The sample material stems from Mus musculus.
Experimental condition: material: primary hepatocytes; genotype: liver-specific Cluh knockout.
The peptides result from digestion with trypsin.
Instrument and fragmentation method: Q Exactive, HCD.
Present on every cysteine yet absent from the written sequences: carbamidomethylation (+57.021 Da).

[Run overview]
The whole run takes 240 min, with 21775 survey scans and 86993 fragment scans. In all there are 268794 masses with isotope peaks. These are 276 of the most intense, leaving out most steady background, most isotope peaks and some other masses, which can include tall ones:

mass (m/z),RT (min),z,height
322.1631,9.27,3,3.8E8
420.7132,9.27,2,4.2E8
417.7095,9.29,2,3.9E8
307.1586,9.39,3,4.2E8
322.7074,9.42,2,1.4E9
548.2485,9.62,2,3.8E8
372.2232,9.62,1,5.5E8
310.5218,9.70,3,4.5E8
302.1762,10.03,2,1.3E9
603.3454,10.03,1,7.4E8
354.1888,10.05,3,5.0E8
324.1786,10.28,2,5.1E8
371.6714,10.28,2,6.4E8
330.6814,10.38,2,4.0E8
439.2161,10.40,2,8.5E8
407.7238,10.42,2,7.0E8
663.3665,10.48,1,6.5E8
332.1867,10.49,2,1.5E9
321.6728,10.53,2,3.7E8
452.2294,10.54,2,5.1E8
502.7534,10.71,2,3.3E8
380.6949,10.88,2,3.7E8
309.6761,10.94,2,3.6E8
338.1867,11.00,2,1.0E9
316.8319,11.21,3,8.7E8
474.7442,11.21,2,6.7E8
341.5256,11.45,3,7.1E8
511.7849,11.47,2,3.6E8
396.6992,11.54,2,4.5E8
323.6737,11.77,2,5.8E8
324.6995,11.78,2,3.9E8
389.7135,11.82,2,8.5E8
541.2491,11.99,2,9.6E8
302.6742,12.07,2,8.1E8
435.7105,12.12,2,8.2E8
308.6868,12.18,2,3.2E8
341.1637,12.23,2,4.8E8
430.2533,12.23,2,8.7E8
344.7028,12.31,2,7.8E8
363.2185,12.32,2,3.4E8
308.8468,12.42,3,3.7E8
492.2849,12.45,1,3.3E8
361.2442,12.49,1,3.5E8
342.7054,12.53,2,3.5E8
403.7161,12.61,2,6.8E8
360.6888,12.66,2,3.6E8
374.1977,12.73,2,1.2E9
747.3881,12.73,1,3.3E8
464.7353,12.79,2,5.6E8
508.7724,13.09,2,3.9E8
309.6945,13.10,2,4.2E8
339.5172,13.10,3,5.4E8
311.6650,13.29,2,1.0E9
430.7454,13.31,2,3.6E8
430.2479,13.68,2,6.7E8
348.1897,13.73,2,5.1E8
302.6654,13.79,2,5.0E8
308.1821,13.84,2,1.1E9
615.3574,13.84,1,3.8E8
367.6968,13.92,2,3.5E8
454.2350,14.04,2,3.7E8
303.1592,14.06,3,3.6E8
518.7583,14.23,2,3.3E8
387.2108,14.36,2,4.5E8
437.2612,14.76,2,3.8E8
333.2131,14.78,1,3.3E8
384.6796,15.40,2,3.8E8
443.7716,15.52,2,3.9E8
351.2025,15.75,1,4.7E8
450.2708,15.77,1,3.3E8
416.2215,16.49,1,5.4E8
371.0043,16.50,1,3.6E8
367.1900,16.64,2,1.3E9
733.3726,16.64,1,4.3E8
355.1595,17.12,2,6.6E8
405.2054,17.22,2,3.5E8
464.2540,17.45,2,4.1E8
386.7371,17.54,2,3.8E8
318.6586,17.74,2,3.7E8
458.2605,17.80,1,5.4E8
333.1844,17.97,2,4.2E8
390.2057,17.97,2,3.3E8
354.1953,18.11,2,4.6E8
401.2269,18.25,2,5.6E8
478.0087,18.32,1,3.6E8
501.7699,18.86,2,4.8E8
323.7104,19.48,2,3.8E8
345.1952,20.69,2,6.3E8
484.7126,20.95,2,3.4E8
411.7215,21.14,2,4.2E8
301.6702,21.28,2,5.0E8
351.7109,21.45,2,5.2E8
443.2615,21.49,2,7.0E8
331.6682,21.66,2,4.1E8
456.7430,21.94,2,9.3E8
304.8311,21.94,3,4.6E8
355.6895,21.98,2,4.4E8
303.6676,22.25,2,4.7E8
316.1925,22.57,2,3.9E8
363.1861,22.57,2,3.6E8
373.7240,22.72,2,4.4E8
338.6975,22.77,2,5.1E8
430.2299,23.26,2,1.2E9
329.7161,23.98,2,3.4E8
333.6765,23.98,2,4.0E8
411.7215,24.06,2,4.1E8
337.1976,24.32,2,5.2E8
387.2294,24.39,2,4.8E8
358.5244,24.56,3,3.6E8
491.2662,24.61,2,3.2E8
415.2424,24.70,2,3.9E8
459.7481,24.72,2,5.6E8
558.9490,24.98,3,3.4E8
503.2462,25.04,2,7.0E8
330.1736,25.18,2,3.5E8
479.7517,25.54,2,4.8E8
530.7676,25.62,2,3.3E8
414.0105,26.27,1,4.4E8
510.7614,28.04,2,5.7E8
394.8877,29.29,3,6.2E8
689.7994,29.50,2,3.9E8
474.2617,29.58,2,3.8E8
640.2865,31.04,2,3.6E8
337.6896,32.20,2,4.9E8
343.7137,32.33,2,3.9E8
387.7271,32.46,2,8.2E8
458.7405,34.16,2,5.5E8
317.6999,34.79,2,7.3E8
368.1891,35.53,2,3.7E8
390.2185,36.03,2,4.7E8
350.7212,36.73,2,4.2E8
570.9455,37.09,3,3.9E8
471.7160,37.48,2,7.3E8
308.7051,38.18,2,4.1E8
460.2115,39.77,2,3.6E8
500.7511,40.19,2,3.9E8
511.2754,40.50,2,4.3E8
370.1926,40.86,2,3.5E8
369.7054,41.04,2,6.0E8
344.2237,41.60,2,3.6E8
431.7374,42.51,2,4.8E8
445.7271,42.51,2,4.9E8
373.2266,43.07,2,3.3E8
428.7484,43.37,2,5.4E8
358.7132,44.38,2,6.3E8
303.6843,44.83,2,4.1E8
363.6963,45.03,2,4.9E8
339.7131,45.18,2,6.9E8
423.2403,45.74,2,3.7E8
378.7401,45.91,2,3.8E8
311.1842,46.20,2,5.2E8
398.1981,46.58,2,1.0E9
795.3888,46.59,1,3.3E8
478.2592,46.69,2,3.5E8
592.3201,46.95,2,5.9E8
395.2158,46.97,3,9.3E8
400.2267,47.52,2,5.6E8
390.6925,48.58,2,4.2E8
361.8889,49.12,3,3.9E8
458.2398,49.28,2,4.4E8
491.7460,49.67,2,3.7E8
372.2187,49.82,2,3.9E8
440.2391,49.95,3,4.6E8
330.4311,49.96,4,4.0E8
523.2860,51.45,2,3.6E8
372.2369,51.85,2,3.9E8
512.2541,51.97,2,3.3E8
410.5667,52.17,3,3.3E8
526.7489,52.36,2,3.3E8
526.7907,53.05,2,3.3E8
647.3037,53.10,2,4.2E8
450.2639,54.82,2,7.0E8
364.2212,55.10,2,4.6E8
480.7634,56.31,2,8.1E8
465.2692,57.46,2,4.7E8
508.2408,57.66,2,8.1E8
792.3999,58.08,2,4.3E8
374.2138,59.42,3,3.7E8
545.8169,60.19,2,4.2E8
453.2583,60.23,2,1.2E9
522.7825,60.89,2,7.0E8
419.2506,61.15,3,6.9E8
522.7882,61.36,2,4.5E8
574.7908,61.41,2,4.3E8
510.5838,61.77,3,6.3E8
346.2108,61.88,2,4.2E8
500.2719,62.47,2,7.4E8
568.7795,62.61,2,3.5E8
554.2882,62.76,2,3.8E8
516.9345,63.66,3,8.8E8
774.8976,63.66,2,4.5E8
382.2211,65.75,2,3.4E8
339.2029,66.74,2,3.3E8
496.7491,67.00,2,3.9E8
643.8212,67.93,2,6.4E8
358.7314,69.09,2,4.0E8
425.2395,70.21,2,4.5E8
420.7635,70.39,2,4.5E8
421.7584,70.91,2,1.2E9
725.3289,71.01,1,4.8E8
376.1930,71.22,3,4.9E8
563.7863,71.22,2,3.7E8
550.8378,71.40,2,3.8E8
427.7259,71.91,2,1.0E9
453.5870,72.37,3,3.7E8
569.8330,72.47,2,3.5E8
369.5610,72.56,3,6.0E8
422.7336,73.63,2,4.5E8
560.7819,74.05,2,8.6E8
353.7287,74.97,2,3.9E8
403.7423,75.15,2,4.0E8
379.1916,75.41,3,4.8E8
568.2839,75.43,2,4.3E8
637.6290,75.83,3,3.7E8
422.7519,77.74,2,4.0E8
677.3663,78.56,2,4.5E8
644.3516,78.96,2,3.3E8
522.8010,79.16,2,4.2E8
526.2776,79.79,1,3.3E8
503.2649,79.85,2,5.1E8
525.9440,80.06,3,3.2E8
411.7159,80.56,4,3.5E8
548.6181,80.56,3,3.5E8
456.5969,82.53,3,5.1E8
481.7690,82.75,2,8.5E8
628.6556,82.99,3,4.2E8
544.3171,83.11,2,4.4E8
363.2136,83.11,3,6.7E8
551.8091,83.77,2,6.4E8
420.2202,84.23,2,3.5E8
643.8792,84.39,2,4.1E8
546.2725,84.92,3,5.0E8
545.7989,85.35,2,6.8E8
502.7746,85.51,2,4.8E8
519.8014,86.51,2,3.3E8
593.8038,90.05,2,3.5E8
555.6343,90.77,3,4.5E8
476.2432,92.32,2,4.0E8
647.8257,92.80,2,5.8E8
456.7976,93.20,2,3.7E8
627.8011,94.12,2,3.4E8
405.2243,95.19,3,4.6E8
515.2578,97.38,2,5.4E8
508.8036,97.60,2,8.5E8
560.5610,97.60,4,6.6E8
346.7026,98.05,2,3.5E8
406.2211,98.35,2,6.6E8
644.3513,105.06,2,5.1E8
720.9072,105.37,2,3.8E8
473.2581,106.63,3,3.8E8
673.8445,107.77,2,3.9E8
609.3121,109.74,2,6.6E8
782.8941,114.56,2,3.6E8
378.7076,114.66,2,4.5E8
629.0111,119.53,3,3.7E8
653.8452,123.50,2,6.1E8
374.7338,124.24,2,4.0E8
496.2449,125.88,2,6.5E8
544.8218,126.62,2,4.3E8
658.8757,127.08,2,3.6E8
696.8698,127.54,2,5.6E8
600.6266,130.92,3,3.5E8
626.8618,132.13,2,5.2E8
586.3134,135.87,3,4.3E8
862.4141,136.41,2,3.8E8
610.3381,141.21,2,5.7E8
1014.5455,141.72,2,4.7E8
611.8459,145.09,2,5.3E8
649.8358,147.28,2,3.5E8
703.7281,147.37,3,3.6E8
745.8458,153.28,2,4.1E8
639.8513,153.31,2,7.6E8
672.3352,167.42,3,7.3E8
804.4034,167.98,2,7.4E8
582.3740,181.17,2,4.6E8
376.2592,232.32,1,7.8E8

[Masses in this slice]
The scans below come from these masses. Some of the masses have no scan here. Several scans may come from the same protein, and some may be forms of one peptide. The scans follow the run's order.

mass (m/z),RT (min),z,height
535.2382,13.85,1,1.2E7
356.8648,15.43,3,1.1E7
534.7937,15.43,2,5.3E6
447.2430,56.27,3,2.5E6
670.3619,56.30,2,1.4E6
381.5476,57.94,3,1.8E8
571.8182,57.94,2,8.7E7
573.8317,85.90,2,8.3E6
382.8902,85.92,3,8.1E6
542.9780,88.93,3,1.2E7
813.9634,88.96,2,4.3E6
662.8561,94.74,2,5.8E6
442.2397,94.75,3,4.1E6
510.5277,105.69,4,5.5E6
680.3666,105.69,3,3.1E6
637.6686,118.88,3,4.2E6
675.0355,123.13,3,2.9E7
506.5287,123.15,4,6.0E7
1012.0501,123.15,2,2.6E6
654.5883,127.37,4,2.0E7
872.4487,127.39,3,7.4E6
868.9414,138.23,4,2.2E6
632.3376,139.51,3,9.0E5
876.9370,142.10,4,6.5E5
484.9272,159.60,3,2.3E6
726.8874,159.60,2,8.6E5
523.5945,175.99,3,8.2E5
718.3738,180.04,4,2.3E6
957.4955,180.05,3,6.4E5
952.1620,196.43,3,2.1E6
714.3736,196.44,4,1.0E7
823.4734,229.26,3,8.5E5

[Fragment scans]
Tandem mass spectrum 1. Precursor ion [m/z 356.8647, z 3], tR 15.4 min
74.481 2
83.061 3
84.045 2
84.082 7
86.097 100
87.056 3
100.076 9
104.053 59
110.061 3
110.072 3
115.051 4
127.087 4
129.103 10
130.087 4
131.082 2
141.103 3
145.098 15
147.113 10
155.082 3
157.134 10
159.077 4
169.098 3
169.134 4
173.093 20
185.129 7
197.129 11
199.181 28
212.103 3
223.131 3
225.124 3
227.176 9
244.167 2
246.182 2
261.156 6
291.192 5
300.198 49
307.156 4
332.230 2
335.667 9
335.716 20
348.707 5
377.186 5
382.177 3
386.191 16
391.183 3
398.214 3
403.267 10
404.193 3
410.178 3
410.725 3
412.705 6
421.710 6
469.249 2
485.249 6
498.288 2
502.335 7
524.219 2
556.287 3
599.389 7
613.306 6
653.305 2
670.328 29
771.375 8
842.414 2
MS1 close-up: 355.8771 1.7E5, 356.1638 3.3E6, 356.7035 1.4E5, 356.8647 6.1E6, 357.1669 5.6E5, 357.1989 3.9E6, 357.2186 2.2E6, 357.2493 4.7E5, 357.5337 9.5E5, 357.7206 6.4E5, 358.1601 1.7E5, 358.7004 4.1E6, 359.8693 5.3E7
First choice: ILATGGASHNK
Est. probability: 99%
Next best: none in contention
Ions assigned: imm. K-NH3 = 84.082 | imm. L/I = 86.097 | imm. N = 87.056 | imm. H = 110.072 | int GG = 115.051 | y1-H2O = 129.103 | y1-NH3 = 130.087 | y2++ = 131.082 | int AT-CO = 145.098 | y1 = 147.113 | int AT-H2O = 155.082 | int LA-CO = 157.134 | int TG = 159.077 | int AT = 173.093 | int LA = 185.129 | a2 = 199.181 | b2 = 227.176 | y2 = 261.156 | y6++ = 307.156 | y7++ = 335.667 | y8-H2O++ = 377.186 | y8++ = 386.191 | y3 = 398.214 | int ASHN = 410.178 | y9-H2O++ = 412.705 | y9++ = 421.710 | y10-H2O++ = 469.249 | y4 = 485.249 | y5 = 556.287 | y6 = 613.306 | y7-NH3 = 653.305 | y7 = 670.328 | y8 = 771.375 | y9 = 842.414

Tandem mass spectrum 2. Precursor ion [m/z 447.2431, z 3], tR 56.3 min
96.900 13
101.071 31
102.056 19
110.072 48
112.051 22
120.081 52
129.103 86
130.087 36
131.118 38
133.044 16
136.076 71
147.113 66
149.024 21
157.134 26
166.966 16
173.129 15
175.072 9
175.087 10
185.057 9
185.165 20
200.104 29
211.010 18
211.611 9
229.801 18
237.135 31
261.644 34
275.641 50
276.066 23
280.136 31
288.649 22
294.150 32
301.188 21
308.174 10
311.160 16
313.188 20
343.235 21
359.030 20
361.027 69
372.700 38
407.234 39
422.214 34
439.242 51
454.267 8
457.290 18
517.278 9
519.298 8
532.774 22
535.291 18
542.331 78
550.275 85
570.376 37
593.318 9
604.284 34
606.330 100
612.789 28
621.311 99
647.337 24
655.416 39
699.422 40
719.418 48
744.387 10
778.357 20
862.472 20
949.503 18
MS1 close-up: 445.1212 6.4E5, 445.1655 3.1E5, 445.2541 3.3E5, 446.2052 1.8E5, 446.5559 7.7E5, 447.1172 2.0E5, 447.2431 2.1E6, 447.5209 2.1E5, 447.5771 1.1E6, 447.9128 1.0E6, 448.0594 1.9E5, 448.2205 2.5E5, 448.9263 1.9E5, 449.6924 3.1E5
First choice: VHANQAIAQLM[Oxidation]K
Est. probability: 99%
Next best: none in contention
Ions assigned: imm. Q = 101.071 | imm. H = 110.072 | y1-H2O = 129.103 | y1-NH3 = 130.087 | y1 = 147.113 | b4++ = 211.611 | b2 = 237.135 | b5++ = 275.641 | y2 = 294.150 | b3 = 308.174 | b6++ = 311.160 | int QAI = 313.188 | y3-CH4SO = 343.235 | y3 = 407.234 | b4 = 422.214 | y4-H2O = 517.278 | y4 = 535.291 | y5-CH4SO = 542.331 | b5 = 550.275 | a6 = 593.318 | b6-NH3 = 604.284 | y5 = 606.330 | b6 = 621.311 | y6-CH4SO = 655.416 | y6 = 719.418

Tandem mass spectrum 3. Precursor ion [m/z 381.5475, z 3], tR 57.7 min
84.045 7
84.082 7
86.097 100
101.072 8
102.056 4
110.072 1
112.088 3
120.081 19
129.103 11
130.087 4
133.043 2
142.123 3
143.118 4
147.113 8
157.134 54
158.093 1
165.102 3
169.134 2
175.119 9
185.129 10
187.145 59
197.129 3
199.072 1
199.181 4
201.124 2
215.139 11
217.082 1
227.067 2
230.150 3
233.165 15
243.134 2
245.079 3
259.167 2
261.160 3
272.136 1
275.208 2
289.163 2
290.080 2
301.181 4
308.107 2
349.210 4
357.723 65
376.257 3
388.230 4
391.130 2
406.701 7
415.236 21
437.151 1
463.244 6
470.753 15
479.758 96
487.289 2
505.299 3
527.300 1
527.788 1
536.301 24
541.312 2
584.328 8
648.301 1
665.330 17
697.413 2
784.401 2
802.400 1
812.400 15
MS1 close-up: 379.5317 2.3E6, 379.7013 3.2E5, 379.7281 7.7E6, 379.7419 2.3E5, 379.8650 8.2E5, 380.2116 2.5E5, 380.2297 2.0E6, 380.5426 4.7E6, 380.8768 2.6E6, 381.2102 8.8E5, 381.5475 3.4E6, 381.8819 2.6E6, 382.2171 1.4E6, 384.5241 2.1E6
First choice: ALEDLGRVNR
Est. probability: 99%
Next best: none in contention
Ions assigned: imm. E-H2O = 84.045 | imm. L/I = 86.097 | imm. E = 102.056 | imm. R-NH3 = 112.088 | a2 = 157.134 | y1-NH3 = 158.093 | y1 = 175.119 | b2 = 185.129 | int LE-CO = 215.139 | int ED-CO = 217.082 | int ED-H2O = 227.067 | int LE = 243.134 | int ED = 245.079 | y2-NH3 = 272.136 | y2 = 289.163 | y5++ = 301.181 | y6-NH3++ = 349.210 | y6++ = 357.723 | y3 = 388.230 | y7++ = 415.236 | y8-H2O++ = 470.753 | y8++ = 479.758 | y9-NH3++ = 527.788 | y9++ = 536.301 | y5-NH3 = 584.328 | y6-NH3 = 697.413

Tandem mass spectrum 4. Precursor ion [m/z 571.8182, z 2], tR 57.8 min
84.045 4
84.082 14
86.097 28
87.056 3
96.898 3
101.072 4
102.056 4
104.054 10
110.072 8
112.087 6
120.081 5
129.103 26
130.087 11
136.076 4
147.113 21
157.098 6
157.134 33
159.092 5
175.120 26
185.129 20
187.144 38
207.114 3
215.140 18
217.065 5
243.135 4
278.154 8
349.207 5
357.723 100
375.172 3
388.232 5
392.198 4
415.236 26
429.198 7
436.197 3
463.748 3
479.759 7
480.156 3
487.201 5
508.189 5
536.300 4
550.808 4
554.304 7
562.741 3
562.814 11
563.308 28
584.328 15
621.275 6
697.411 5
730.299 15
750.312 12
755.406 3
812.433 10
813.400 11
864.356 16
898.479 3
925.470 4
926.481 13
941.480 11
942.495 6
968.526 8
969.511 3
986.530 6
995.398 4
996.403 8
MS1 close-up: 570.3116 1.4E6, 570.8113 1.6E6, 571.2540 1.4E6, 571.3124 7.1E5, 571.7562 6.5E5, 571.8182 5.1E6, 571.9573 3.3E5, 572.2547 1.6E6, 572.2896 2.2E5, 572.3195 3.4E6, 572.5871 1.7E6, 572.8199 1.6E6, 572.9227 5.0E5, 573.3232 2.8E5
The same neutral mass as scan 3, in a different charge state and at about the same time. Shared peaks include that scan's b2, y1, y3, y6++, y7++, y8++ and y9++.
First choice: ALEDLGRVNR
Est. probability: 99%
Next best: none in contention
Ions assigned: imm. E-H2O = 84.045 | imm. L/I = 86.097 | imm. N = 87.056 | imm. E = 102.056 | imm. R-NH3 = 112.087 | a2 = 157.134 | y1 = 175.120 | b2 = 185.129 | int LE-CO = 215.140 | int LE = 243.135 | y6-NH3++ = 349.207 | y6++ = 357.723 | y3 = 388.232 | y7++ = 415.236 | b4 = 429.198 | y8++ = 479.759 | y9++ = 536.300 | precursor-H2O++ = 562.814 | precursor-NH3++ = 563.308 | y5-NH3 = 584.328 | y6-NH3 = 697.411 | b7 = 755.406 | y7-NH3 = 812.433 | y8-NH3 = 941.480 | b9 = 968.526

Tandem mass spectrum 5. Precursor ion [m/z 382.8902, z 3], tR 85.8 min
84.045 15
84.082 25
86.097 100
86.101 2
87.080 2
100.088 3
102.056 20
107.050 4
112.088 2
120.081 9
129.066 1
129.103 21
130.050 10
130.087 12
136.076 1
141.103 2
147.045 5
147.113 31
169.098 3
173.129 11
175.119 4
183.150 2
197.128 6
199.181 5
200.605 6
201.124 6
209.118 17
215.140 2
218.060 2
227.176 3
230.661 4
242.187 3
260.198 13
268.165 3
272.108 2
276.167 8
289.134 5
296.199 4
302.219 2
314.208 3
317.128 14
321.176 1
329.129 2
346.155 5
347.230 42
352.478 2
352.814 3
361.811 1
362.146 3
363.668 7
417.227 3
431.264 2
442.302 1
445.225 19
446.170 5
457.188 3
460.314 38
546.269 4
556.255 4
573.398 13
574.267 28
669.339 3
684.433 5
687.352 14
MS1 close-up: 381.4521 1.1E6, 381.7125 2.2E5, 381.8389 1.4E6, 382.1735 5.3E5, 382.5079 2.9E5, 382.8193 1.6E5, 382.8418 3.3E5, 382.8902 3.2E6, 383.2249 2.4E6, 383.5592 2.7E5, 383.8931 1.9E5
First choice: KCGVEIISLK
Est. probability: 99%
Next best: none in contention
Ions assigned: imm. E-H2O = 84.045 | imm. K-NH3 = 84.082 | imm. L/I = 86.097 | imm. E = 102.056 | y1-H2O = 129.103 | y1-NH3 = 130.087 | y1 = 147.113 | int IS-CO = 173.129 | int II-CO = 199.181 | int IS = 201.124 | int CG = 218.060 | int II = 227.176 | y4++ = 230.661 | y2-H2O = 242.187 | y2 = 260.198 | b2-NH3 = 272.108 | b2 = 289.134 | int IIS-H2O = 296.199 | int IIS = 314.208 | int CGV = 317.128 | b3-NH3 = 329.129 | b3 = 346.155 | y3 = 347.230 | a4 = 417.227 | y4-H2O = 442.302 | b4 = 445.225 | int CGVE = 446.170 | y4 = 460.314 | a5 = 546.269 | b5-H2O = 556.255 | y5 = 573.398 | b5 = 574.267 | b6-H2O = 669.339 | y6-H2O = 684.433 | b6 = 687.352

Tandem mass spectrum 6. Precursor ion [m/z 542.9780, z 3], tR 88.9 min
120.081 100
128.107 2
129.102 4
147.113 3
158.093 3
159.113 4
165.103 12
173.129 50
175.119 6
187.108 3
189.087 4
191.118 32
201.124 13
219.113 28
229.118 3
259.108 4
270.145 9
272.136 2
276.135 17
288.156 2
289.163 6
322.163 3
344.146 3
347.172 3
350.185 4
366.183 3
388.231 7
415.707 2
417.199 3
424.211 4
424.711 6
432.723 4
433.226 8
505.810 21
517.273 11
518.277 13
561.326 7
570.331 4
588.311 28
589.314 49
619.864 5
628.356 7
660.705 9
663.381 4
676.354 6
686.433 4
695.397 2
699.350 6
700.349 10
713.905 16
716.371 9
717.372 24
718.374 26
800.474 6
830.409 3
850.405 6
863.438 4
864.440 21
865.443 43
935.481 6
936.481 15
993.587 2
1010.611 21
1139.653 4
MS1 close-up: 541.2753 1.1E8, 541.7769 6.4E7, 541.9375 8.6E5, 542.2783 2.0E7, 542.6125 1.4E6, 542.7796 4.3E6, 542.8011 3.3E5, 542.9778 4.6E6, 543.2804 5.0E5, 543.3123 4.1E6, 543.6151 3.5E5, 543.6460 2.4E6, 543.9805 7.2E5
First choice: TVTSVEPLNGNLVRK
Est. probability: 99%
Next best: none in contention
Ions assigned: y1-H2O = 129.102 | y1 = 147.113 | a2 = 173.129 | b2 = 201.124 | int VTS-H2O = 270.145 | int VTS = 288.156 | int TSVE = 417.199 | y9++ = 505.810 | y10-H2O++ = 561.326 | y10++ = 570.331 | y11++ = 619.864 | y12++ = 663.381 | y6 = 686.433 | y13++ = 713.905 | y7 = 800.474 | y9-NH3 = 993.587 | y9 = 1010.611 | y10 = 1139.653

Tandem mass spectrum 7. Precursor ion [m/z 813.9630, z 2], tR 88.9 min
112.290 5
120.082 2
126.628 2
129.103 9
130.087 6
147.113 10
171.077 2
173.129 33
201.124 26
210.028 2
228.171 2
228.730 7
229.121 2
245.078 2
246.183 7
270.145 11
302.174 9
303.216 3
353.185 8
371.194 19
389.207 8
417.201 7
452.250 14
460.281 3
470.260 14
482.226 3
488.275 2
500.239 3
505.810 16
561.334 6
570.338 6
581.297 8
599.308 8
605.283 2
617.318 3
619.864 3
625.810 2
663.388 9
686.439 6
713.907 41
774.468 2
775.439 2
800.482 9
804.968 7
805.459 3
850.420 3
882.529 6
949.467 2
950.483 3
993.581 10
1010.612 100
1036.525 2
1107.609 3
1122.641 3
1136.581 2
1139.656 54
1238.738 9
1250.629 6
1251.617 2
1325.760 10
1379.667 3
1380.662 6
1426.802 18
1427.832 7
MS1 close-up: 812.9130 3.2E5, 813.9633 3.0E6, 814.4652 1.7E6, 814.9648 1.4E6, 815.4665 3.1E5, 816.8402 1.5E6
The same neutral mass as scan 6, in a different charge state and at about the same time. Recurring here: that scan's y7, y9, y9++, y10, y10++, y11++, y12++ and y13++.
First choice: TVTSVEPLNGNLVRK
Est. probability: 99%
Next best: none in contention
Ions assigned: y1-H2O = 129.103 | y1-NH3 = 130.087 | y1 = 147.113 | a2 = 173.129 | b2 = 201.124 | int VE = 229.121 | b3 = 302.174 | y2 = 303.216 | b4-H2O = 371.194 | b4 = 389.207 | int TSVE = 417.201 | a5 = 460.281 | b5-H2O = 470.260 | b5 = 488.275 | y9++ = 505.810 | y10-H2O++ = 561.334 | y10++ = 570.338 | b6-H2O = 599.308 | b6 = 617.318 | y11++ = 619.864 | y12++ = 663.388 | y6 = 686.439 | y13++ = 713.907 | y7 = 800.482 | precursor-H2O++ = 804.968 | precursor-NH3++ = 805.459 | y9-NH3 = 993.581 | y9 = 1010.612 | y10-NH3 = 1122.641 | y10 = 1139.656 | y11 = 1238.738 | y12 = 1325.760 | y13 = 1426.802

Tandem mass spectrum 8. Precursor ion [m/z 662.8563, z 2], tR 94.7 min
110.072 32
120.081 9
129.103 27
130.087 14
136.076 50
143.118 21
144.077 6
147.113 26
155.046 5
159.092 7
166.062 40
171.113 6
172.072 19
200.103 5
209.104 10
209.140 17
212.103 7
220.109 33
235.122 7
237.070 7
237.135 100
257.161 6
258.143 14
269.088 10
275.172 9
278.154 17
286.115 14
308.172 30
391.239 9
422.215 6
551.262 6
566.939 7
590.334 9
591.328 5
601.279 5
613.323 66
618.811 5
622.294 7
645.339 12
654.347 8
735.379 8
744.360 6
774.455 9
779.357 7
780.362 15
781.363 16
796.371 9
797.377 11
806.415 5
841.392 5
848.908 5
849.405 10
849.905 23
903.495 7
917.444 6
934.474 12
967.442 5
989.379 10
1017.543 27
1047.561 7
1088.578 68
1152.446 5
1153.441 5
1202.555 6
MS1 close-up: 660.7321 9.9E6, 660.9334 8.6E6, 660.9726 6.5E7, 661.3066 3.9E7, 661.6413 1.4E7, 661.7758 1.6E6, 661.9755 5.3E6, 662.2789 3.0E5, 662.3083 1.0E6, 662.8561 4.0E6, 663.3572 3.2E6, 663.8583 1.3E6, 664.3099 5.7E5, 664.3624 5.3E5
Against scan 2, this peptide measures about 15.01 Da lighter. Recurring here: that scan's b2, b3, b4 and y1.
First choice: VHANQ[Deamidated]AIAQLMK
Est. probability: 98%
Next best: none in contention
Ions assigned: imm. H = 110.072 | y1-H2O = 129.103 | y1-NH3 = 130.087 | y1 = 147.113 | int AQ = 200.103 | int HA = 209.104 | a2 = 209.140 | b2 = 237.135 | y2 = 278.154 | b3 = 308.172 | y3 = 391.239 | b4 = 422.215 | b5 = 551.262 | y5 = 590.334 | y11++ = 613.323 | b6 = 622.294 | precursor-NH3++ = 654.347 | b7 = 735.379 | y7 = 774.455 | b8 = 806.415 | y8 = 903.495 | b9-NH3 = 917.444 | b9 = 934.474 | y9 = 1017.543 | b10 = 1047.561 | y10 = 1088.578

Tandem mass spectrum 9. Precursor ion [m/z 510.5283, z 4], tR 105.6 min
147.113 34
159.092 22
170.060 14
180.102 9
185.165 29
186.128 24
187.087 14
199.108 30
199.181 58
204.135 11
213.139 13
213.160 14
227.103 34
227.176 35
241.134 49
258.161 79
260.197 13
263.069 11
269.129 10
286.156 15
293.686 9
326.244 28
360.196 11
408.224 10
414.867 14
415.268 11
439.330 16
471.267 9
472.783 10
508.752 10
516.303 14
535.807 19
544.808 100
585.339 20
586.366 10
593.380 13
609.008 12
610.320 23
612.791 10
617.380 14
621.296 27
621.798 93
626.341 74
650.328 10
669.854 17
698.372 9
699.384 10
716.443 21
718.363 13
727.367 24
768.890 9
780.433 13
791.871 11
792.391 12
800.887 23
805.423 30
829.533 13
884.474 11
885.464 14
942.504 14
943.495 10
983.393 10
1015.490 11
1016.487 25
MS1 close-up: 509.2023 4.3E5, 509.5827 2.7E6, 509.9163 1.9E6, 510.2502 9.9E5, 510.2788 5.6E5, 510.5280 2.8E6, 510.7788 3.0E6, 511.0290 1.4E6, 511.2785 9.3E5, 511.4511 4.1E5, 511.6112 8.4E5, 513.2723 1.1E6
First choice: IIVIM[Oxidation]DSYGSDLVERGKK
Est. probability: 99%
Next best: none in contention
Ions assigned: y1 = 147.113 | a2 = 199.181 | b2 = 227.176 | b3 = 326.244 | int VIM[Oxidation] = 360.196 | y7++ = 415.268 | b4 = 439.330 | int ERGK = 471.267 | y8++ = 472.783 | y9++ = 516.303 | y10-H2O++ = 535.807 | y10++ = 544.808 | b5 = 586.366 | y5 = 617.380 | y11++ = 626.341 | y12++ = 669.854 | y6 = 716.443 | y13-H2O++ = 718.363 | y13++ = 727.367 | y14-CH4SO++ = 768.890 | y14++ = 800.887 | y7 = 829.533

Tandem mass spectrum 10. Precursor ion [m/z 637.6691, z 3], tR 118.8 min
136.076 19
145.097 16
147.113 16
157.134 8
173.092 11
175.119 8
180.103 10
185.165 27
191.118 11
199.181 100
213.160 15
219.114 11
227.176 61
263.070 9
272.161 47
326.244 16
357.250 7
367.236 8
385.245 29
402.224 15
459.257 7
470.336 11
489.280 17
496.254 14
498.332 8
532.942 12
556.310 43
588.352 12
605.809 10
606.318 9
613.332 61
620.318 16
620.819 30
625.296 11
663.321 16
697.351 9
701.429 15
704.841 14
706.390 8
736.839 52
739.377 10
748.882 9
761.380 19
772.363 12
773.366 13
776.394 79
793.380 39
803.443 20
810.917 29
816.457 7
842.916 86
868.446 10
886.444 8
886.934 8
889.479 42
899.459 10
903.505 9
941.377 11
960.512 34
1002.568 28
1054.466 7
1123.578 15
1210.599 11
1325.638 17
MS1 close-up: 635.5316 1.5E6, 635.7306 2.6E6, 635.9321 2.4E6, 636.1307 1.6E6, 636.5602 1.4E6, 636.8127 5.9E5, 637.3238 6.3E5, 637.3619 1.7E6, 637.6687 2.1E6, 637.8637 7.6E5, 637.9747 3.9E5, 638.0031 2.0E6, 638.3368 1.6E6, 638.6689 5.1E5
Against scan 9, this peptide measures about 128.10 Da lighter. The peaks in common include scan 9's b2, b3 and y1. Moved by the same mass, divided by the ion's charge: scan 9's y5 to 489.280 (y4 here), y6 to 588.352 (y5 here), y7 to 701.429 (y6 here), y12++ to 605.809 (y11++ here), y13++ to 663.321 (y12++ here).
First choice: IIVIM[Oxidation]DSYGSDLVERGK
Est. probability: 99%
Next best: none in contention
Ions assigned: imm. Y = 136.076 | y1 = 147.113 | int IV-CO = 185.165 | a2 = 199.181 | int IV = 213.160 | b2 = 227.176 | int M[Oxidation]D = 263.070 | b3 = 326.244 | y4 = 489.280 | y5 = 588.352 | y11++ = 605.809 | y12++ = 663.321 | y6 = 701.429 | y13-CH4SO++ = 704.841 | y13++ = 736.839 | y14-CH4SO++ = 761.380 | y14++ = 793.380 | y15-CH4SO++ = 810.917 | y7 = 816.457 | y15++ = 842.916 | y16++ = 899.459 | y9 = 960.512 | y10 = 1123.578 | y11 = 1210.599 | y12 = 1325.638
Likely interfering peptide: TGILLYGPPGTGK, 2+, precursor 637.36. Ions: b3 = 272.161 | b4 = 385.245 | y5 = 459.257 | b5 = 498.332 | y6 = 556.310 | y7 = 613.332 | y8 = 776.394 | y9 = 889.479 | y10 = 1002.568

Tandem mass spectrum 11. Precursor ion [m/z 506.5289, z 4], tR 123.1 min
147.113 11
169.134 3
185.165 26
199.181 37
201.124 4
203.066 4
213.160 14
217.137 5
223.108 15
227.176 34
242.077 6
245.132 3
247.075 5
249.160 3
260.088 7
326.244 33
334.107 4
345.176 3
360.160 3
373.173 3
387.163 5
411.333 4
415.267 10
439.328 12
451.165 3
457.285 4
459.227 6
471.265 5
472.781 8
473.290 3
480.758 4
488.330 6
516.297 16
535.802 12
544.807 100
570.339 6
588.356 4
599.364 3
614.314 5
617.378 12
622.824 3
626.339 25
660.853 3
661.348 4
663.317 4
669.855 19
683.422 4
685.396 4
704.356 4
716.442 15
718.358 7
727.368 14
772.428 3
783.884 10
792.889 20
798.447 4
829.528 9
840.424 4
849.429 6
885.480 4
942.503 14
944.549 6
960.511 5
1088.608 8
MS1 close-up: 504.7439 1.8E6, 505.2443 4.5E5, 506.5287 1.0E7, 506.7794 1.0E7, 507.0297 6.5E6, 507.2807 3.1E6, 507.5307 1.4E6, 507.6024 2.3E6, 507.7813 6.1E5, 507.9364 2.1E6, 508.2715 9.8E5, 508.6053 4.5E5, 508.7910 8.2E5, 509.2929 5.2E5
Against scan 9, the neutral mass is about 16.00 Da lighter. Recurring here: that scan's y7, y7++, y8++, y9++, y10++, y11++, y12++ and y13++. Moved by the same mass, divided by the ion's charge: that scan's y14++ to 792.889.
First choice: IIVIMDSYGSDLVERGKK
Est. probability: 99%
Next best: none in contention
Ions assigned: y1 = 147.113 | int IV-CO = 185.165 | a2 = 199.181 | int DS = 203.066 | int IV = 213.160 | int IM-CO = 217.137 | b2 = 227.176 | int GSD-H2O = 242.077 | int IM = 245.132 | int MD = 247.075 | int GSD = 260.088 | b3 = 326.244 | int MDS = 334.107 | int IMD = 360.160 | int GSDL = 373.173 | a4 = 411.333 | y7++ = 415.267 | b4 = 439.328 | int IVIM = 457.285 | int VIMD = 459.227 | int ERGK = 471.265 | y8++ = 472.781 | y4 = 488.330 | y9++ = 516.297 | y10-H2O++ = 535.802 | y10++ = 544.807 | y5-H2O = 599.364 | y5 = 617.378 | y11++ = 626.339 | y12-H2O++ = 660.853 | y12-NH3++ = 661.348 | y12++ = 669.855 | b6 = 685.396 | y6 = 716.442 | y13-H2O++ = 718.358 | y13++ = 727.368 | b7 = 772.428 | y14-H2O++ = 783.884 | y14++ = 792.889 | y7 = 829.528 | y15-H2O++ = 840.424 | y15++ = 849.429 | y8 = 944.549 | y10 = 1088.608

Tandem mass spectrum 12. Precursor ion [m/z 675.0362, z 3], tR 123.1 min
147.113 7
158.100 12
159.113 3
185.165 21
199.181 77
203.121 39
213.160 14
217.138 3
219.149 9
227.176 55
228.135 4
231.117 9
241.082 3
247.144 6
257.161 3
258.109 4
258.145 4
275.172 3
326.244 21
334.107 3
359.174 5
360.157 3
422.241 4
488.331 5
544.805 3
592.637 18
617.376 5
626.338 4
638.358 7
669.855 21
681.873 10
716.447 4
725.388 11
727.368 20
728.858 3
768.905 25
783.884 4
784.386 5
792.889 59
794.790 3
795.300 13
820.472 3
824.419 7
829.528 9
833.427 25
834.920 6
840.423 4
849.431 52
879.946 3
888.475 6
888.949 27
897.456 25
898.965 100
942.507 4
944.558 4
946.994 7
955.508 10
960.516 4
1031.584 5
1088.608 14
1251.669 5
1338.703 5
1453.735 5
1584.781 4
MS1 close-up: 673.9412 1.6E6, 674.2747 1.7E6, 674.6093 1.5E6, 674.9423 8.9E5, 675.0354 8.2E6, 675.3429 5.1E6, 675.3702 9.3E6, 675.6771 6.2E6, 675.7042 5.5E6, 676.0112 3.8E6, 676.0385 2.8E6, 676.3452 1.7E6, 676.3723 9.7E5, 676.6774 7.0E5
Same neutral mass as scan 11, in a different charge state and at about the same time. The peaks in common include scan 11's y8, y10, y10++, y11++, y12++, y13++, y14++ and y15++.
First choice: IIVIMDSYGSDLVERGKK
Est. probability: 99%
Next best: none in contention
Ions assigned: y1 = 147.113 | int IV-CO = 185.165 | a2 = 199.181 | int IV = 213.160 | b2 = 227.176 | b3 = 326.244 | int MDS = 334.107 | int IMD = 360.157 | y4 = 488.331 | y10++ = 544.805 | y5 = 617.376 | y11++ = 626.338 | y12++ = 669.855 | y6 = 716.447 | y13++ = 727.368 | y14-H2O++ = 783.884 | y14-H2O++ isotope = 784.386 | y14++ = 792.889 | y7 = 829.528 | y15-H2O++ = 840.423 | y15++ = 849.431 | y16++ = 898.965 | y8 = 944.558 | y17-NH3++ = 946.994 | y17++ = 955.508 | y9 = 1031.584 | y10 = 1088.608 | y11 = 1251.669 | y12 = 1338.703 | y13 = 1453.735 | y14 = 1584.781

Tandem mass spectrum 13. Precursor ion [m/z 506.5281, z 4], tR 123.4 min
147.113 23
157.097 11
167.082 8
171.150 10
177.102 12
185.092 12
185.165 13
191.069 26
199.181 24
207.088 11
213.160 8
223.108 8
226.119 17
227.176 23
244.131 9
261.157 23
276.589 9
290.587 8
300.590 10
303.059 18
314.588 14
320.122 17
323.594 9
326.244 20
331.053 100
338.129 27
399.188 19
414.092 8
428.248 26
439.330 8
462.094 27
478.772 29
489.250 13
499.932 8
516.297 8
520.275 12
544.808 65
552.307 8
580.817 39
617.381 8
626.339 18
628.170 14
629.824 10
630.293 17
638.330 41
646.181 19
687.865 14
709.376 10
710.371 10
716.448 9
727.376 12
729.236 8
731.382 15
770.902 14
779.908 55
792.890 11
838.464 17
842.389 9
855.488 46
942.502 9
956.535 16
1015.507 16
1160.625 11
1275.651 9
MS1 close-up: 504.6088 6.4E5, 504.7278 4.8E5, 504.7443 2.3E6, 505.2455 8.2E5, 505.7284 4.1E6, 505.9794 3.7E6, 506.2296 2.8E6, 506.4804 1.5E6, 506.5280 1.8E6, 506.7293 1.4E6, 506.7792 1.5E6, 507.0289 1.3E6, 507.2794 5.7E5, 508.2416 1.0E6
Same precursor as scan 11 and at about the same time. Shared peaks include scan 11's b4, y1, y6, y9++, y10++, y11++, y13++ and y14++.
First choice: IIVIMDSYGSDLVERGKK
Est. probability: 99%
Next best: none in contention
Ions assigned: y1 = 147.113 | a2 = 199.181 | b2 = 227.176 | b3 = 326.244 | b4 = 439.330 | y9++ = 516.297 | y10++ = 544.808 | y11++ = 626.339 | y6 = 716.448 | y13++ = 727.376 | y14++ = 792.890

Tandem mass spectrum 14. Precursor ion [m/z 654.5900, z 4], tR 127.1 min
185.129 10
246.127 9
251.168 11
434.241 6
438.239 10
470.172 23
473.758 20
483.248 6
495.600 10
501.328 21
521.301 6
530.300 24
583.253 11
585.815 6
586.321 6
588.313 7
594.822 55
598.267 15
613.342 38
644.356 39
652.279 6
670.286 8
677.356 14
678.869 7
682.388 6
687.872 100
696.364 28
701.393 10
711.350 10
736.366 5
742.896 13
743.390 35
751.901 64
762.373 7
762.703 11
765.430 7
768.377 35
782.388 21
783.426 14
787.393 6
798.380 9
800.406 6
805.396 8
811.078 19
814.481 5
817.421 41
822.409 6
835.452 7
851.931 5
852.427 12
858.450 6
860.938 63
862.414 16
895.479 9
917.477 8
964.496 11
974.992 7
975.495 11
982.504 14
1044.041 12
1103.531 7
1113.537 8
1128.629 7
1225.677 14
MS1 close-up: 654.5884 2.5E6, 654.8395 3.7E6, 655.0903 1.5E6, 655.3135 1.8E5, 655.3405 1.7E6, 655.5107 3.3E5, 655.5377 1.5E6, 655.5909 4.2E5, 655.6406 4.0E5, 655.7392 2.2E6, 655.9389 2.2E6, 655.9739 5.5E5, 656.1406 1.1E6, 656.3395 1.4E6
First choice: ALKPPCDLSMQSVEIAGTTDGIRR
Est. probability: 99%
Next best: none in contention
Ions assigned: b2 = 185.129 | y4++ = 251.168 | y8++ = 438.239 | int PPCD = 470.172 | y9++ = 473.758 | b9-NH3++ = 483.248 | y4 = 501.328 | y10++ = 530.300 | int PPCDL = 583.253 | y11-H2O++ = 585.815 | y11-H2O++ isotope = 586.321 | y11++ = 594.822 | y12++ = 644.356 | int PPCDLS = 670.286 | y13-H2O++ = 678.869 | y13++ = 687.872 | y14-H2O++ = 742.896 | y14-NH3++ = 743.390 | y14++ = 751.901 | y21+++ = 768.377 | b7 = 782.388 | y22+++ = 811.078 | y15++ = 817.421 | y16-H2O++ = 851.931 | y16-NH3++ = 852.427 | y8-NH3 = 858.450 | y16++ = 860.938 | b8 = 895.479 | y17++ = 917.477 | b9-H2O = 964.496 | y18++ = 974.992 | y18++ isotope = 975.495 | b9 = 982.504 | y20++ = 1103.531 | b10 = 1113.537

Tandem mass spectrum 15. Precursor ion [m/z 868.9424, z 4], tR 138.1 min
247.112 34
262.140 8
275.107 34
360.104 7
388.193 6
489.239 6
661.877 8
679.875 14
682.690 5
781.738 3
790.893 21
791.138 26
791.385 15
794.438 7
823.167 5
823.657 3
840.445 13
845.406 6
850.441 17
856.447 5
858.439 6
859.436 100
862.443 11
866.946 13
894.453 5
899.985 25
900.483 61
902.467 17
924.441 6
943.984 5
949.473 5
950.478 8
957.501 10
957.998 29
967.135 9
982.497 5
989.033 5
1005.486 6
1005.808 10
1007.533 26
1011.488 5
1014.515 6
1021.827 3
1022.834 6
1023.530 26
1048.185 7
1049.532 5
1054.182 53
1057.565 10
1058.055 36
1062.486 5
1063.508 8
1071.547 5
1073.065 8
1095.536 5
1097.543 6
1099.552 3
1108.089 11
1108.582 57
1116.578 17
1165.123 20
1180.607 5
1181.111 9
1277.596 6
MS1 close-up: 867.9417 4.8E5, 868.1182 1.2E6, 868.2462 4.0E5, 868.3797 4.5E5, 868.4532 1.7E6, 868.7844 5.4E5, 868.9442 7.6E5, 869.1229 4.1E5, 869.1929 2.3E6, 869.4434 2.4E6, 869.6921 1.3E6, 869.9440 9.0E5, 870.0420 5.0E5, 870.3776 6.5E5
Against scan 14, the neutral mass is about 857.41 Da heavier. Recurring here: scan 14's b9. Shifted by that mass, divided by the ion's charge: scan 14's y4++ to 679.875 (y12++ here), y8++ to 866.946 (y16++ here), y9++ to 902.467 (y17++ here), y11++ to 1023.530 (y19++ here), y12++ to 1073.065 (y20++ here).
First choice: ALKPPCDLSMQSVEIAGTTDGIRRSAVLEDDK
Est. probability: 90%
Next best: none in contention
Ions assigned: y2 = 262.140 | int EDD = 360.104 | y12++ = 679.875 | y19+++ = 682.690 | y29++++ = 790.893 | y29++++ isotope = 791.138 | y29++++ 2nd isotope = 791.385 | y16-NH3++ = 858.439 | y16++ = 866.946 | y17++ = 902.467 | b9 = 982.497 | y9-H2O = 1014.515 | y28+++ = 1021.827 | y19++ = 1023.530 | y29+++ = 1054.182 | y20++ = 1073.065 | b10-H2O = 1095.536 | y21++ = 1116.578 | y22++ = 1180.607 | y22++ isotope = 1181.111

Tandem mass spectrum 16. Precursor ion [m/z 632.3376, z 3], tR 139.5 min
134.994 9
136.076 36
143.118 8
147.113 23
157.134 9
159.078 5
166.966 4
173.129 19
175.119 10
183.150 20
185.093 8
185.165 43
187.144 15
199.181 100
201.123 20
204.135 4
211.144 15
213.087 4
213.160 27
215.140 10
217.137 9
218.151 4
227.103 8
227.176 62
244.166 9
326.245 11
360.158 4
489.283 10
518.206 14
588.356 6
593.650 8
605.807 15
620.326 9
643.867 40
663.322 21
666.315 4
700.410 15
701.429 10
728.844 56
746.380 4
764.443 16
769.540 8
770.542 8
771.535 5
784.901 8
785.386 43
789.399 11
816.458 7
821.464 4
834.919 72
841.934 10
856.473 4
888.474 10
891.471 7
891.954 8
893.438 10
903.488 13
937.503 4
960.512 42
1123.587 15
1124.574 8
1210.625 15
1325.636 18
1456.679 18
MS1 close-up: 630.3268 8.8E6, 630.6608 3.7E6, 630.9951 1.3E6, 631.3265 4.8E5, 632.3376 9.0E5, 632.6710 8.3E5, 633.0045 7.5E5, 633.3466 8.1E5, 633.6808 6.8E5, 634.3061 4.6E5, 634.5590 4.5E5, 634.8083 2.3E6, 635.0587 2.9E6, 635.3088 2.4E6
Relative to scan 10, this peptide measures about 15.99 Da lighter. Recurring here: that scan's y6, y7, y9, y10, y11, y11++, y12 and y12++. Moved by the same mass, divided by the ion's charge: that scan's y13++ to 728.844, y14++ to 785.386, y15++ to 834.919, y16++ to 891.471.
First choice: IIVIMDSYGSDLVERGK
Est. probability: 99%
Next best: none in contention
Ions assigned: imm. Y = 136.076 | y1 = 147.113 | int IV-CO = 185.165 | a2 = 199.181 | y2 = 204.135 | int IV = 213.160 | b2 = 227.176 | b3 = 326.245 | int IMD = 360.158 | y4 = 489.283 | y5 = 588.356 | y11++ = 605.807 | y12++ = 663.322 | y6 = 701.429 | y13++ = 728.844 | y14++ = 785.386 | y7 = 816.458 | y15++ = 834.919 | y16++ = 891.471 | y8 = 903.488 | y9 = 960.512 | y10 = 1123.587 | y11 = 1210.625 | y12 = 1325.636 | y13 = 1456.679

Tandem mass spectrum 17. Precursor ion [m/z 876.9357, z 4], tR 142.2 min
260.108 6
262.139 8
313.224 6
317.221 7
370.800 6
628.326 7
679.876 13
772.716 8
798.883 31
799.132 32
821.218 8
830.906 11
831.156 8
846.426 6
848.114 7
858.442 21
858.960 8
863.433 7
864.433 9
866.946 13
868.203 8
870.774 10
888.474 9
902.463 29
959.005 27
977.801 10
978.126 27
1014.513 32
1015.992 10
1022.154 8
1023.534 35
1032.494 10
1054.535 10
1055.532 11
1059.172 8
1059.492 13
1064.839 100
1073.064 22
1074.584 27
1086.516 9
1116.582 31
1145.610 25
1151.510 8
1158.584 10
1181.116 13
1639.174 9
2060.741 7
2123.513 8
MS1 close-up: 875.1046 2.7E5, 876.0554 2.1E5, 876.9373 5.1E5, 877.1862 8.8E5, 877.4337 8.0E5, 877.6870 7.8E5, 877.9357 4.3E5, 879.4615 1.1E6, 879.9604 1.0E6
First choice: ALKPPCDLSM[Dioxidation]QSVEIAGTTDGIRRSAVLEDDK
Est. probability: 35%
Next best: none in contention
Ions assigned: y2 = 262.139 | b3 = 313.224 | y12++ = 679.876 | y29++++ = 798.883 | y29++++ isotope = 799.132 | y30++++ = 830.906 | y30++++ isotope = 831.156 | y16-NH3++ = 858.442 | y16++ = 866.946 | y24+++ = 870.774 | y17++ = 902.463 | y18++ = 959.005 | y9-H2O = 1014.513 | y19++ = 1023.534 | y28+++ = 1032.494 | y29+++ = 1064.839 | y20++ = 1073.064 | y21++ = 1116.582

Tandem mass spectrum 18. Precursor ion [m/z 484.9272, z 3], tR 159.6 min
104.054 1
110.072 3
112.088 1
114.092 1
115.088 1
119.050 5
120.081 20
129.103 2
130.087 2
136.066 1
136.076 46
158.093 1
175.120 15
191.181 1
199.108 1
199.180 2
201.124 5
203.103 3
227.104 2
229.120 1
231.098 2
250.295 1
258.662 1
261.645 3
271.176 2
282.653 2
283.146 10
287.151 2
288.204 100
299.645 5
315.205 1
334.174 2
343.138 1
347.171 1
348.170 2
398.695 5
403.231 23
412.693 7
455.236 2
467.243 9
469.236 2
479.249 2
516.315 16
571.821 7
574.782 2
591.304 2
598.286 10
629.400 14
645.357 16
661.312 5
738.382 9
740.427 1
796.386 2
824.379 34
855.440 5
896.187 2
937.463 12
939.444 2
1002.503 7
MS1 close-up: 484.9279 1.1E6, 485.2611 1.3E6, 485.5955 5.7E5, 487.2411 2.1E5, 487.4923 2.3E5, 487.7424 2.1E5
First choice: YFRMPELIDIR
Est. probability: 99%
Next best: none in contention
Ions assigned: imm. M = 104.054 | imm. R-NH3 = 112.088 | imm. F = 120.081 | imm. Y = 136.076 | y1-NH3 = 158.093 | y1 = 175.120 | int PE-CO = 199.108 | int ID-CO = 201.124 | int PE = 227.104 | int ID = 229.120 | y4++ = 258.662 | y2-NH3 = 271.176 | a2 = 283.146 | y2 = 288.204 | b4++ = 299.645 | y5++ = 315.205 | b5++ = 348.170 | y3 = 403.231 | b6++ = 412.693 | b3 = 467.243 | b7++ = 469.236 | precursor-NH3+++ = 479.249 | y4 = 516.315 | y9++ = 571.821 | b9-NH3++ = 574.782 | b4 = 598.286 | y5 = 629.400 | y10++ = 645.357 | y6-H2O = 740.427 | a6 = 796.386 | b6 = 824.379 | b7 = 937.463

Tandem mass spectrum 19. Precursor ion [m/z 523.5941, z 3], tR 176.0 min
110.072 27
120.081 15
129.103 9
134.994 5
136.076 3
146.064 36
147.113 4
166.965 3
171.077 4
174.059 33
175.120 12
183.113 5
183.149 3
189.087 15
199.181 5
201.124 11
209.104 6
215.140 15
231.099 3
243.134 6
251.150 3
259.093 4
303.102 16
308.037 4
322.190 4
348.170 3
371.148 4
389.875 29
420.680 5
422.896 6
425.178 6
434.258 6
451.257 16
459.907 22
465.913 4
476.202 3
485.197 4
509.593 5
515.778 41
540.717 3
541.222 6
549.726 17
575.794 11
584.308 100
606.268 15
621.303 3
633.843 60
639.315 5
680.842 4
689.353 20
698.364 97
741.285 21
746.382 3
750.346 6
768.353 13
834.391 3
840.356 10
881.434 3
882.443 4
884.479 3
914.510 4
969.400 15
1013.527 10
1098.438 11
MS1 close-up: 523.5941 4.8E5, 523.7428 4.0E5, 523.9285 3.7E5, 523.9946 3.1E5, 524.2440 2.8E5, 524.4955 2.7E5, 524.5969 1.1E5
First choice: [Acetyl]-MEVHELFRYFR
Est. probability: 99%
Next best: none in contention
Ions assigned: imm. H = 110.072 | imm. F = 120.081 | imm. Y = 136.076 | a1 = 146.064 | b1 = 174.059 | y1 = 175.120 | int EL-CO = 215.140 | int EL = 243.134 | b2 = 303.102 | y2 = 322.190 | y8+++ = 389.875 | y9+++ = 422.896 | y6++ = 451.257 | y10+++ = 465.913 | y7++ = 515.778 | y8-NH3++ = 575.794 | y8++ = 584.308 | y9++ = 633.843 | y10-H2O++ = 689.353 | y10++ = 698.364 | y6-NH3 = 884.479 | y7-NH3 = 1013.527

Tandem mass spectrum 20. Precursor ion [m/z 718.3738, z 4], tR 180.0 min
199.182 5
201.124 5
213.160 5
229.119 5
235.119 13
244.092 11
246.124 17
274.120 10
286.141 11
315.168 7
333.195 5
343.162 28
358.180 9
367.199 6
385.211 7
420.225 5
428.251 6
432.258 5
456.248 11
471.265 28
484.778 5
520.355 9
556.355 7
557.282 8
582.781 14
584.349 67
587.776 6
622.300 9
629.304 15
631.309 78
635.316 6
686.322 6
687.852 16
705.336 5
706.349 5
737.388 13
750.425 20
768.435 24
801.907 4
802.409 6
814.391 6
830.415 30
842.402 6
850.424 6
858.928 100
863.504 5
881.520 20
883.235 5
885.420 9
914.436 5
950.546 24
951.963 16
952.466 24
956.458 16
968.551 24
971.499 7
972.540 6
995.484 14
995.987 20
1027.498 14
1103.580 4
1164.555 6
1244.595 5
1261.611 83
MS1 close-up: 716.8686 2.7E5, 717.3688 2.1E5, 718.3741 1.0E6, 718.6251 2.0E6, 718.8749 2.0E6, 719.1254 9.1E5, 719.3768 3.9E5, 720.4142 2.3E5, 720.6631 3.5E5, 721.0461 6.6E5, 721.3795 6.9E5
First choice: M[Oxidation]PILIPSLSWGGEVIPHAAAQEHSWK
Est. probability: 98%
Next best: none in contention
Ions assigned: int SL = 201.124 | int VI = 213.160 | int EV = 229.119 | int PH = 235.119 | int GGE = 244.092 | int SW-CO = 246.124 | int SW = 274.120 | int GEV = 286.141 | y2 = 333.195 | int GGEV = 343.162 | b3 = 358.180 | int PSLS = 385.211 | y3 = 420.225 | b4 = 471.265 | a5 = 556.355 | y4 = 557.282 | y10++ = 582.781 | b5 = 584.349 | y11-H2O++ = 622.300 | y11++ = 631.309 | y5 = 686.322 | y12++ = 687.852 | y13++ = 737.388 | b7-H2O = 750.425 | b7 = 768.435 | y14++ = 801.907 | y14++ isotope = 802.409 | y6 = 814.391 | y15++ = 830.415 | y16++ = 858.928 | b8-H2O = 863.504 | b8 = 881.520 | y7 = 885.420 | b9-H2O = 950.546 | y17++ = 951.963 | y17++ isotope = 952.466 | y8 = 956.458 | b9 = 968.551 | y18++ = 995.484 | y18++ isotope = 995.987 | y9 = 1027.498 | y10 = 1164.555 | y11-NH3 = 1244.595 | y11 = 1261.611

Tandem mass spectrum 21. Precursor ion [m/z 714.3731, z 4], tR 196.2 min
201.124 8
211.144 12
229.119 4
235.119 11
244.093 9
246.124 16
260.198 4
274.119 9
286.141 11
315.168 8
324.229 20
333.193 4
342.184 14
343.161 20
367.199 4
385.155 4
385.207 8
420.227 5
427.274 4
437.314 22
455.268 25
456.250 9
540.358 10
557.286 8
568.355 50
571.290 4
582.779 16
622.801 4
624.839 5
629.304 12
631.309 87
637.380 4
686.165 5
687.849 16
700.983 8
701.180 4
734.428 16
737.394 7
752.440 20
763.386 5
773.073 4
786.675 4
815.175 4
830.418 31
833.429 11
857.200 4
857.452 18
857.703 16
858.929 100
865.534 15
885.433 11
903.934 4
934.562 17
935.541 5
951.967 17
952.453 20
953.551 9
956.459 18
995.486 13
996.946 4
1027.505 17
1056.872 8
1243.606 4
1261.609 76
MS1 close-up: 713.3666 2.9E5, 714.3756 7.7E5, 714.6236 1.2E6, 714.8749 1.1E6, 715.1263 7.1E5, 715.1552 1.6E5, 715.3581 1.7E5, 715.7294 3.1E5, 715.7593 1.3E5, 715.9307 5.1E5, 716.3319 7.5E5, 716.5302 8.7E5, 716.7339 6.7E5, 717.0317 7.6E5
Against scan 20, the neutral mass is about 16.00 Da lighter. Shared peaks include that scan's y11, y11++, y12++, y13++, y15++, y16++, y17++ and y18++. Moved by the same mass: that scan's b3 to 342.184, b4 to 455.268, b5 to 568.355, b7 to 752.440, b8 to 865.534.
First choice: MPILIPSLSWGGEVIPHAAAQEHSWK
Est. probability: 98%
Next best: none in contention
Ions assigned: int SL = 201.124 | int PI = 211.144 | int EV = 229.119 | int PH = 235.119 | int GGE = 244.093 | int SW-CO = 246.124 | int SW = 274.119 | int GEV = 286.141 | int PIL = 324.229 | y2 = 333.193 | b3 = 342.184 | int GGEV = 343.161 | int PSLS = 385.207 | y3 = 420.227 | a4 = 427.274 | int PILI = 437.314 | b4 = 455.268 | a5 = 540.358 | y4 = 557.286 | b5 = 568.355 | int PSLSW = 571.290 | y10++ = 582.779 | y11-NH3++ = 622.801 | y11++ = 631.309 | y12++ = 687.849 | b7-H2O = 734.428 | y13++ = 737.394 | b7 = 752.440 | y15++ = 830.418 | y16++ = 858.929 | b8 = 865.534 | y7 = 885.433 | y17++ = 951.967 | y8 = 956.459 | y18++ = 995.486 | y9 = 1027.505 | y11-H2O = 1243.606 | y11 = 1261.609

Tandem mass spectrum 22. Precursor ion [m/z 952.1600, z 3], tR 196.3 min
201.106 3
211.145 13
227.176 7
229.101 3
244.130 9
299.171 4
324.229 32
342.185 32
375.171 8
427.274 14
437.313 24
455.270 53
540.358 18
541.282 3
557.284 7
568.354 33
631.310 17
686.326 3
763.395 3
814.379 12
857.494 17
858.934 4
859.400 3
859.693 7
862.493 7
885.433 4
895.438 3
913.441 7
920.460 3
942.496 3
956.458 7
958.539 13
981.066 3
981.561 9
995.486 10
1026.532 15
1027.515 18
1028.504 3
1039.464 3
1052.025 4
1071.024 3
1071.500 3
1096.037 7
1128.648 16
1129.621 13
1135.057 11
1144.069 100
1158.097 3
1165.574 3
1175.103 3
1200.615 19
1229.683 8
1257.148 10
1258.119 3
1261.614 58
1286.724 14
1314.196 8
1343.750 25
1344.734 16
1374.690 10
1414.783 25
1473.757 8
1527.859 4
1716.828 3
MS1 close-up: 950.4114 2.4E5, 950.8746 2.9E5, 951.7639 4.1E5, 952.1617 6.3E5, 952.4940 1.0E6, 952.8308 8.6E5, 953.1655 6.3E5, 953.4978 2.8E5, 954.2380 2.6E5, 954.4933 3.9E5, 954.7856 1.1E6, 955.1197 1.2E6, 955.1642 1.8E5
The same neutral mass as scan 21, in a different charge state and at about the same time. Recurring here: that scan's b5, y4, y7, y8, y11, y11++, y16++ and y18++.
First choice: MPILIPSLSWGGEVIPHAAAQEHSWK
Est. probability: 99%
Next best: none in contention
Ions assigned: a2 = 201.106 | int PI = 211.145 | int IL = 227.176 | b2 = 229.101 | int PIL = 324.229 | b3 = 342.185 | a4 = 427.274 | int PILI = 437.313 | b4 = 455.270 | a5 = 540.358 | y4 = 557.284 | b5 = 568.354 | y11++ = 631.310 | y5 = 686.326 | y6 = 814.379 | y16++ = 858.934 | y7 = 885.433 | y8 = 956.458 | y18++ = 995.486 | y19++ = 1052.025 | y21-H2O++ = 1135.057 | y21++ = 1144.069 | y22++ = 1200.615 | y23++ = 1257.148 | y11 = 1261.614 | y12 = 1374.690 | y13 = 1473.757 | y16 = 1716.828

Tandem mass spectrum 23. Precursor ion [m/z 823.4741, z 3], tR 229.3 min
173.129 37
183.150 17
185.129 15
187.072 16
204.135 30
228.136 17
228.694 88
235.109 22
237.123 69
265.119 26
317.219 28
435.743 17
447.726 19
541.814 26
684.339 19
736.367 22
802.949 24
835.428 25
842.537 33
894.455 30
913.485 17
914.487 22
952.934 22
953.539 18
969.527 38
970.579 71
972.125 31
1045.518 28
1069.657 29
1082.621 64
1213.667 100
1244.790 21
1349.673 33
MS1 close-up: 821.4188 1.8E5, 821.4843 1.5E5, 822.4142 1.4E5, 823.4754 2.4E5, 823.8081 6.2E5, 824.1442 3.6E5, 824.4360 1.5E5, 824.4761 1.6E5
First choice: DRLTVTSPVLMWVQALDLILGK
Est. probability: 90%
Next best: none in contention
Ions assigned: int AL = 185.129 | y2 = 204.135 | int VQ = 228.136 | y3 = 317.219 | b8++ = 435.743 | b10++ = 541.814 | y8 = 842.537 | b9 = 969.527 | y9 = 970.579 | y10 = 1069.657 | b10 = 1082.621 | b11 = 1213.667

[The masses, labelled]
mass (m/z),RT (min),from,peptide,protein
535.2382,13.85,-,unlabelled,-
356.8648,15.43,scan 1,ILATGGASHNK,Xylb
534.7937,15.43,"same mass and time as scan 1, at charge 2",ILATGGASHNK,Xylb
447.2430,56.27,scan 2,VHANQAIAQLM[Oxidation]K,Baat
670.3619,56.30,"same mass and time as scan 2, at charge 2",VHANQAIAQLM[Oxidation]K,Baat
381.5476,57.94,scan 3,ALEDLGRVNR,Acsl1
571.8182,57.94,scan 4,ALEDLGRVNR,Acsl1
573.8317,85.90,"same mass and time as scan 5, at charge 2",KCGVEIISLK,Acsl1
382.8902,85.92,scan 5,KCGVEIISLK,Acsl1
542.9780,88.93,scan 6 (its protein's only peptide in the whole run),TVTSVEPLNGNLVRK,Ly6d (rests on one peptide)
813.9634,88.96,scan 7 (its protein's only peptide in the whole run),TVTSVEPLNGNLVRK,Ly6d (rests on one peptide)
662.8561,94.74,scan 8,VHANQ[Deamidated]AIAQLMK,Baat
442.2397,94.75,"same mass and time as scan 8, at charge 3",VHANQ[Deamidated]AIAQLMK,Baat
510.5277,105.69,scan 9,IIVIM[Oxidation]DSYGSDLVERGKK,Acsl1
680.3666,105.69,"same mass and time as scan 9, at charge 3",IIVIM[Oxidation]DSYGSDLVERGKK,Acsl1
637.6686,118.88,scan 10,IIVIM[Oxidation]DSYGSDLVERGK,Acsl1
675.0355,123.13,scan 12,IIVIMDSYGSDLVERGKK,Acsl1
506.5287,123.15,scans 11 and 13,IIVIMDSYGSDLVERGKK,Acsl1
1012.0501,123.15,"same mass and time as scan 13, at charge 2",IIVIMDSYGSDLVERGKK,Acsl1
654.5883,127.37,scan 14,ALKPPCDLSMQSVEIAGTTDGIRR,Acsl1
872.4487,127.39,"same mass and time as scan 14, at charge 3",ALKPPCDLSMQSVEIAGTTDGIRR,Acsl1
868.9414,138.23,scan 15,ALKPPCDLSMQSVEIAGTTDGIRRSAVLEDDK,Acsl1
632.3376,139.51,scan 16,IIVIMDSYGSDLVERGK,Acsl1
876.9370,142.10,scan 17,ALKPPCDLSM[Dioxidation]QSVEIAGTTDGIRRSAVLEDDK (only a guess),"Acsl1, if the peptide is right"
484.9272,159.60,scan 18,YFRMPELIDIR,Acsl1
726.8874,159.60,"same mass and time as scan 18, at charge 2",YFRMPELIDIR,Acsl1
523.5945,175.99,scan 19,[Acetyl]-MEVHELFRYFR,Acsl1
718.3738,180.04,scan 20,M[Oxidation]PILIPSLSWGGEVIPHAAAQEHSWK,Baat
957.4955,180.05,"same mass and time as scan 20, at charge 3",M[Oxidation]PILIPSLSWGGEVIPHAAAQEHSWK,Baat
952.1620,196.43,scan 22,MPILIPSLSWGGEVIPHAAAQEHSWK,Baat
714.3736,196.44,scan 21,MPILIPSLSWGGEVIPHAAAQEHSWK,Baat
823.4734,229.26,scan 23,DRLTVTSPVLMWVQALDLILGK,Xylb

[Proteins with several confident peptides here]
- Scans 1 and 23: 2 peptides of Xylulose kinase (Xylb, Q3TNA1). These scans cover residues 72-93 and 451-461 of its 551 residues.
- Scans 2, 8, 20, 21 and 22: 2 peptides of Bile acid-CoA:amino acid N-acyltransferase (Baat, Q91X34). These scans cover residues 335-346 and 377-402 of its 420 residues.
- Scans 3, 4, 5, 9, 10, 11, 12, 13, 14, 15, 16, 18 and 19: 8 peptides of Long-chain-fatty-acid--CoA ligase 1 (Acsl1, P41216). These scans cover residues 1-19, 50-81 and 224-260 of its 699 residues. Scan 17 may belong here too.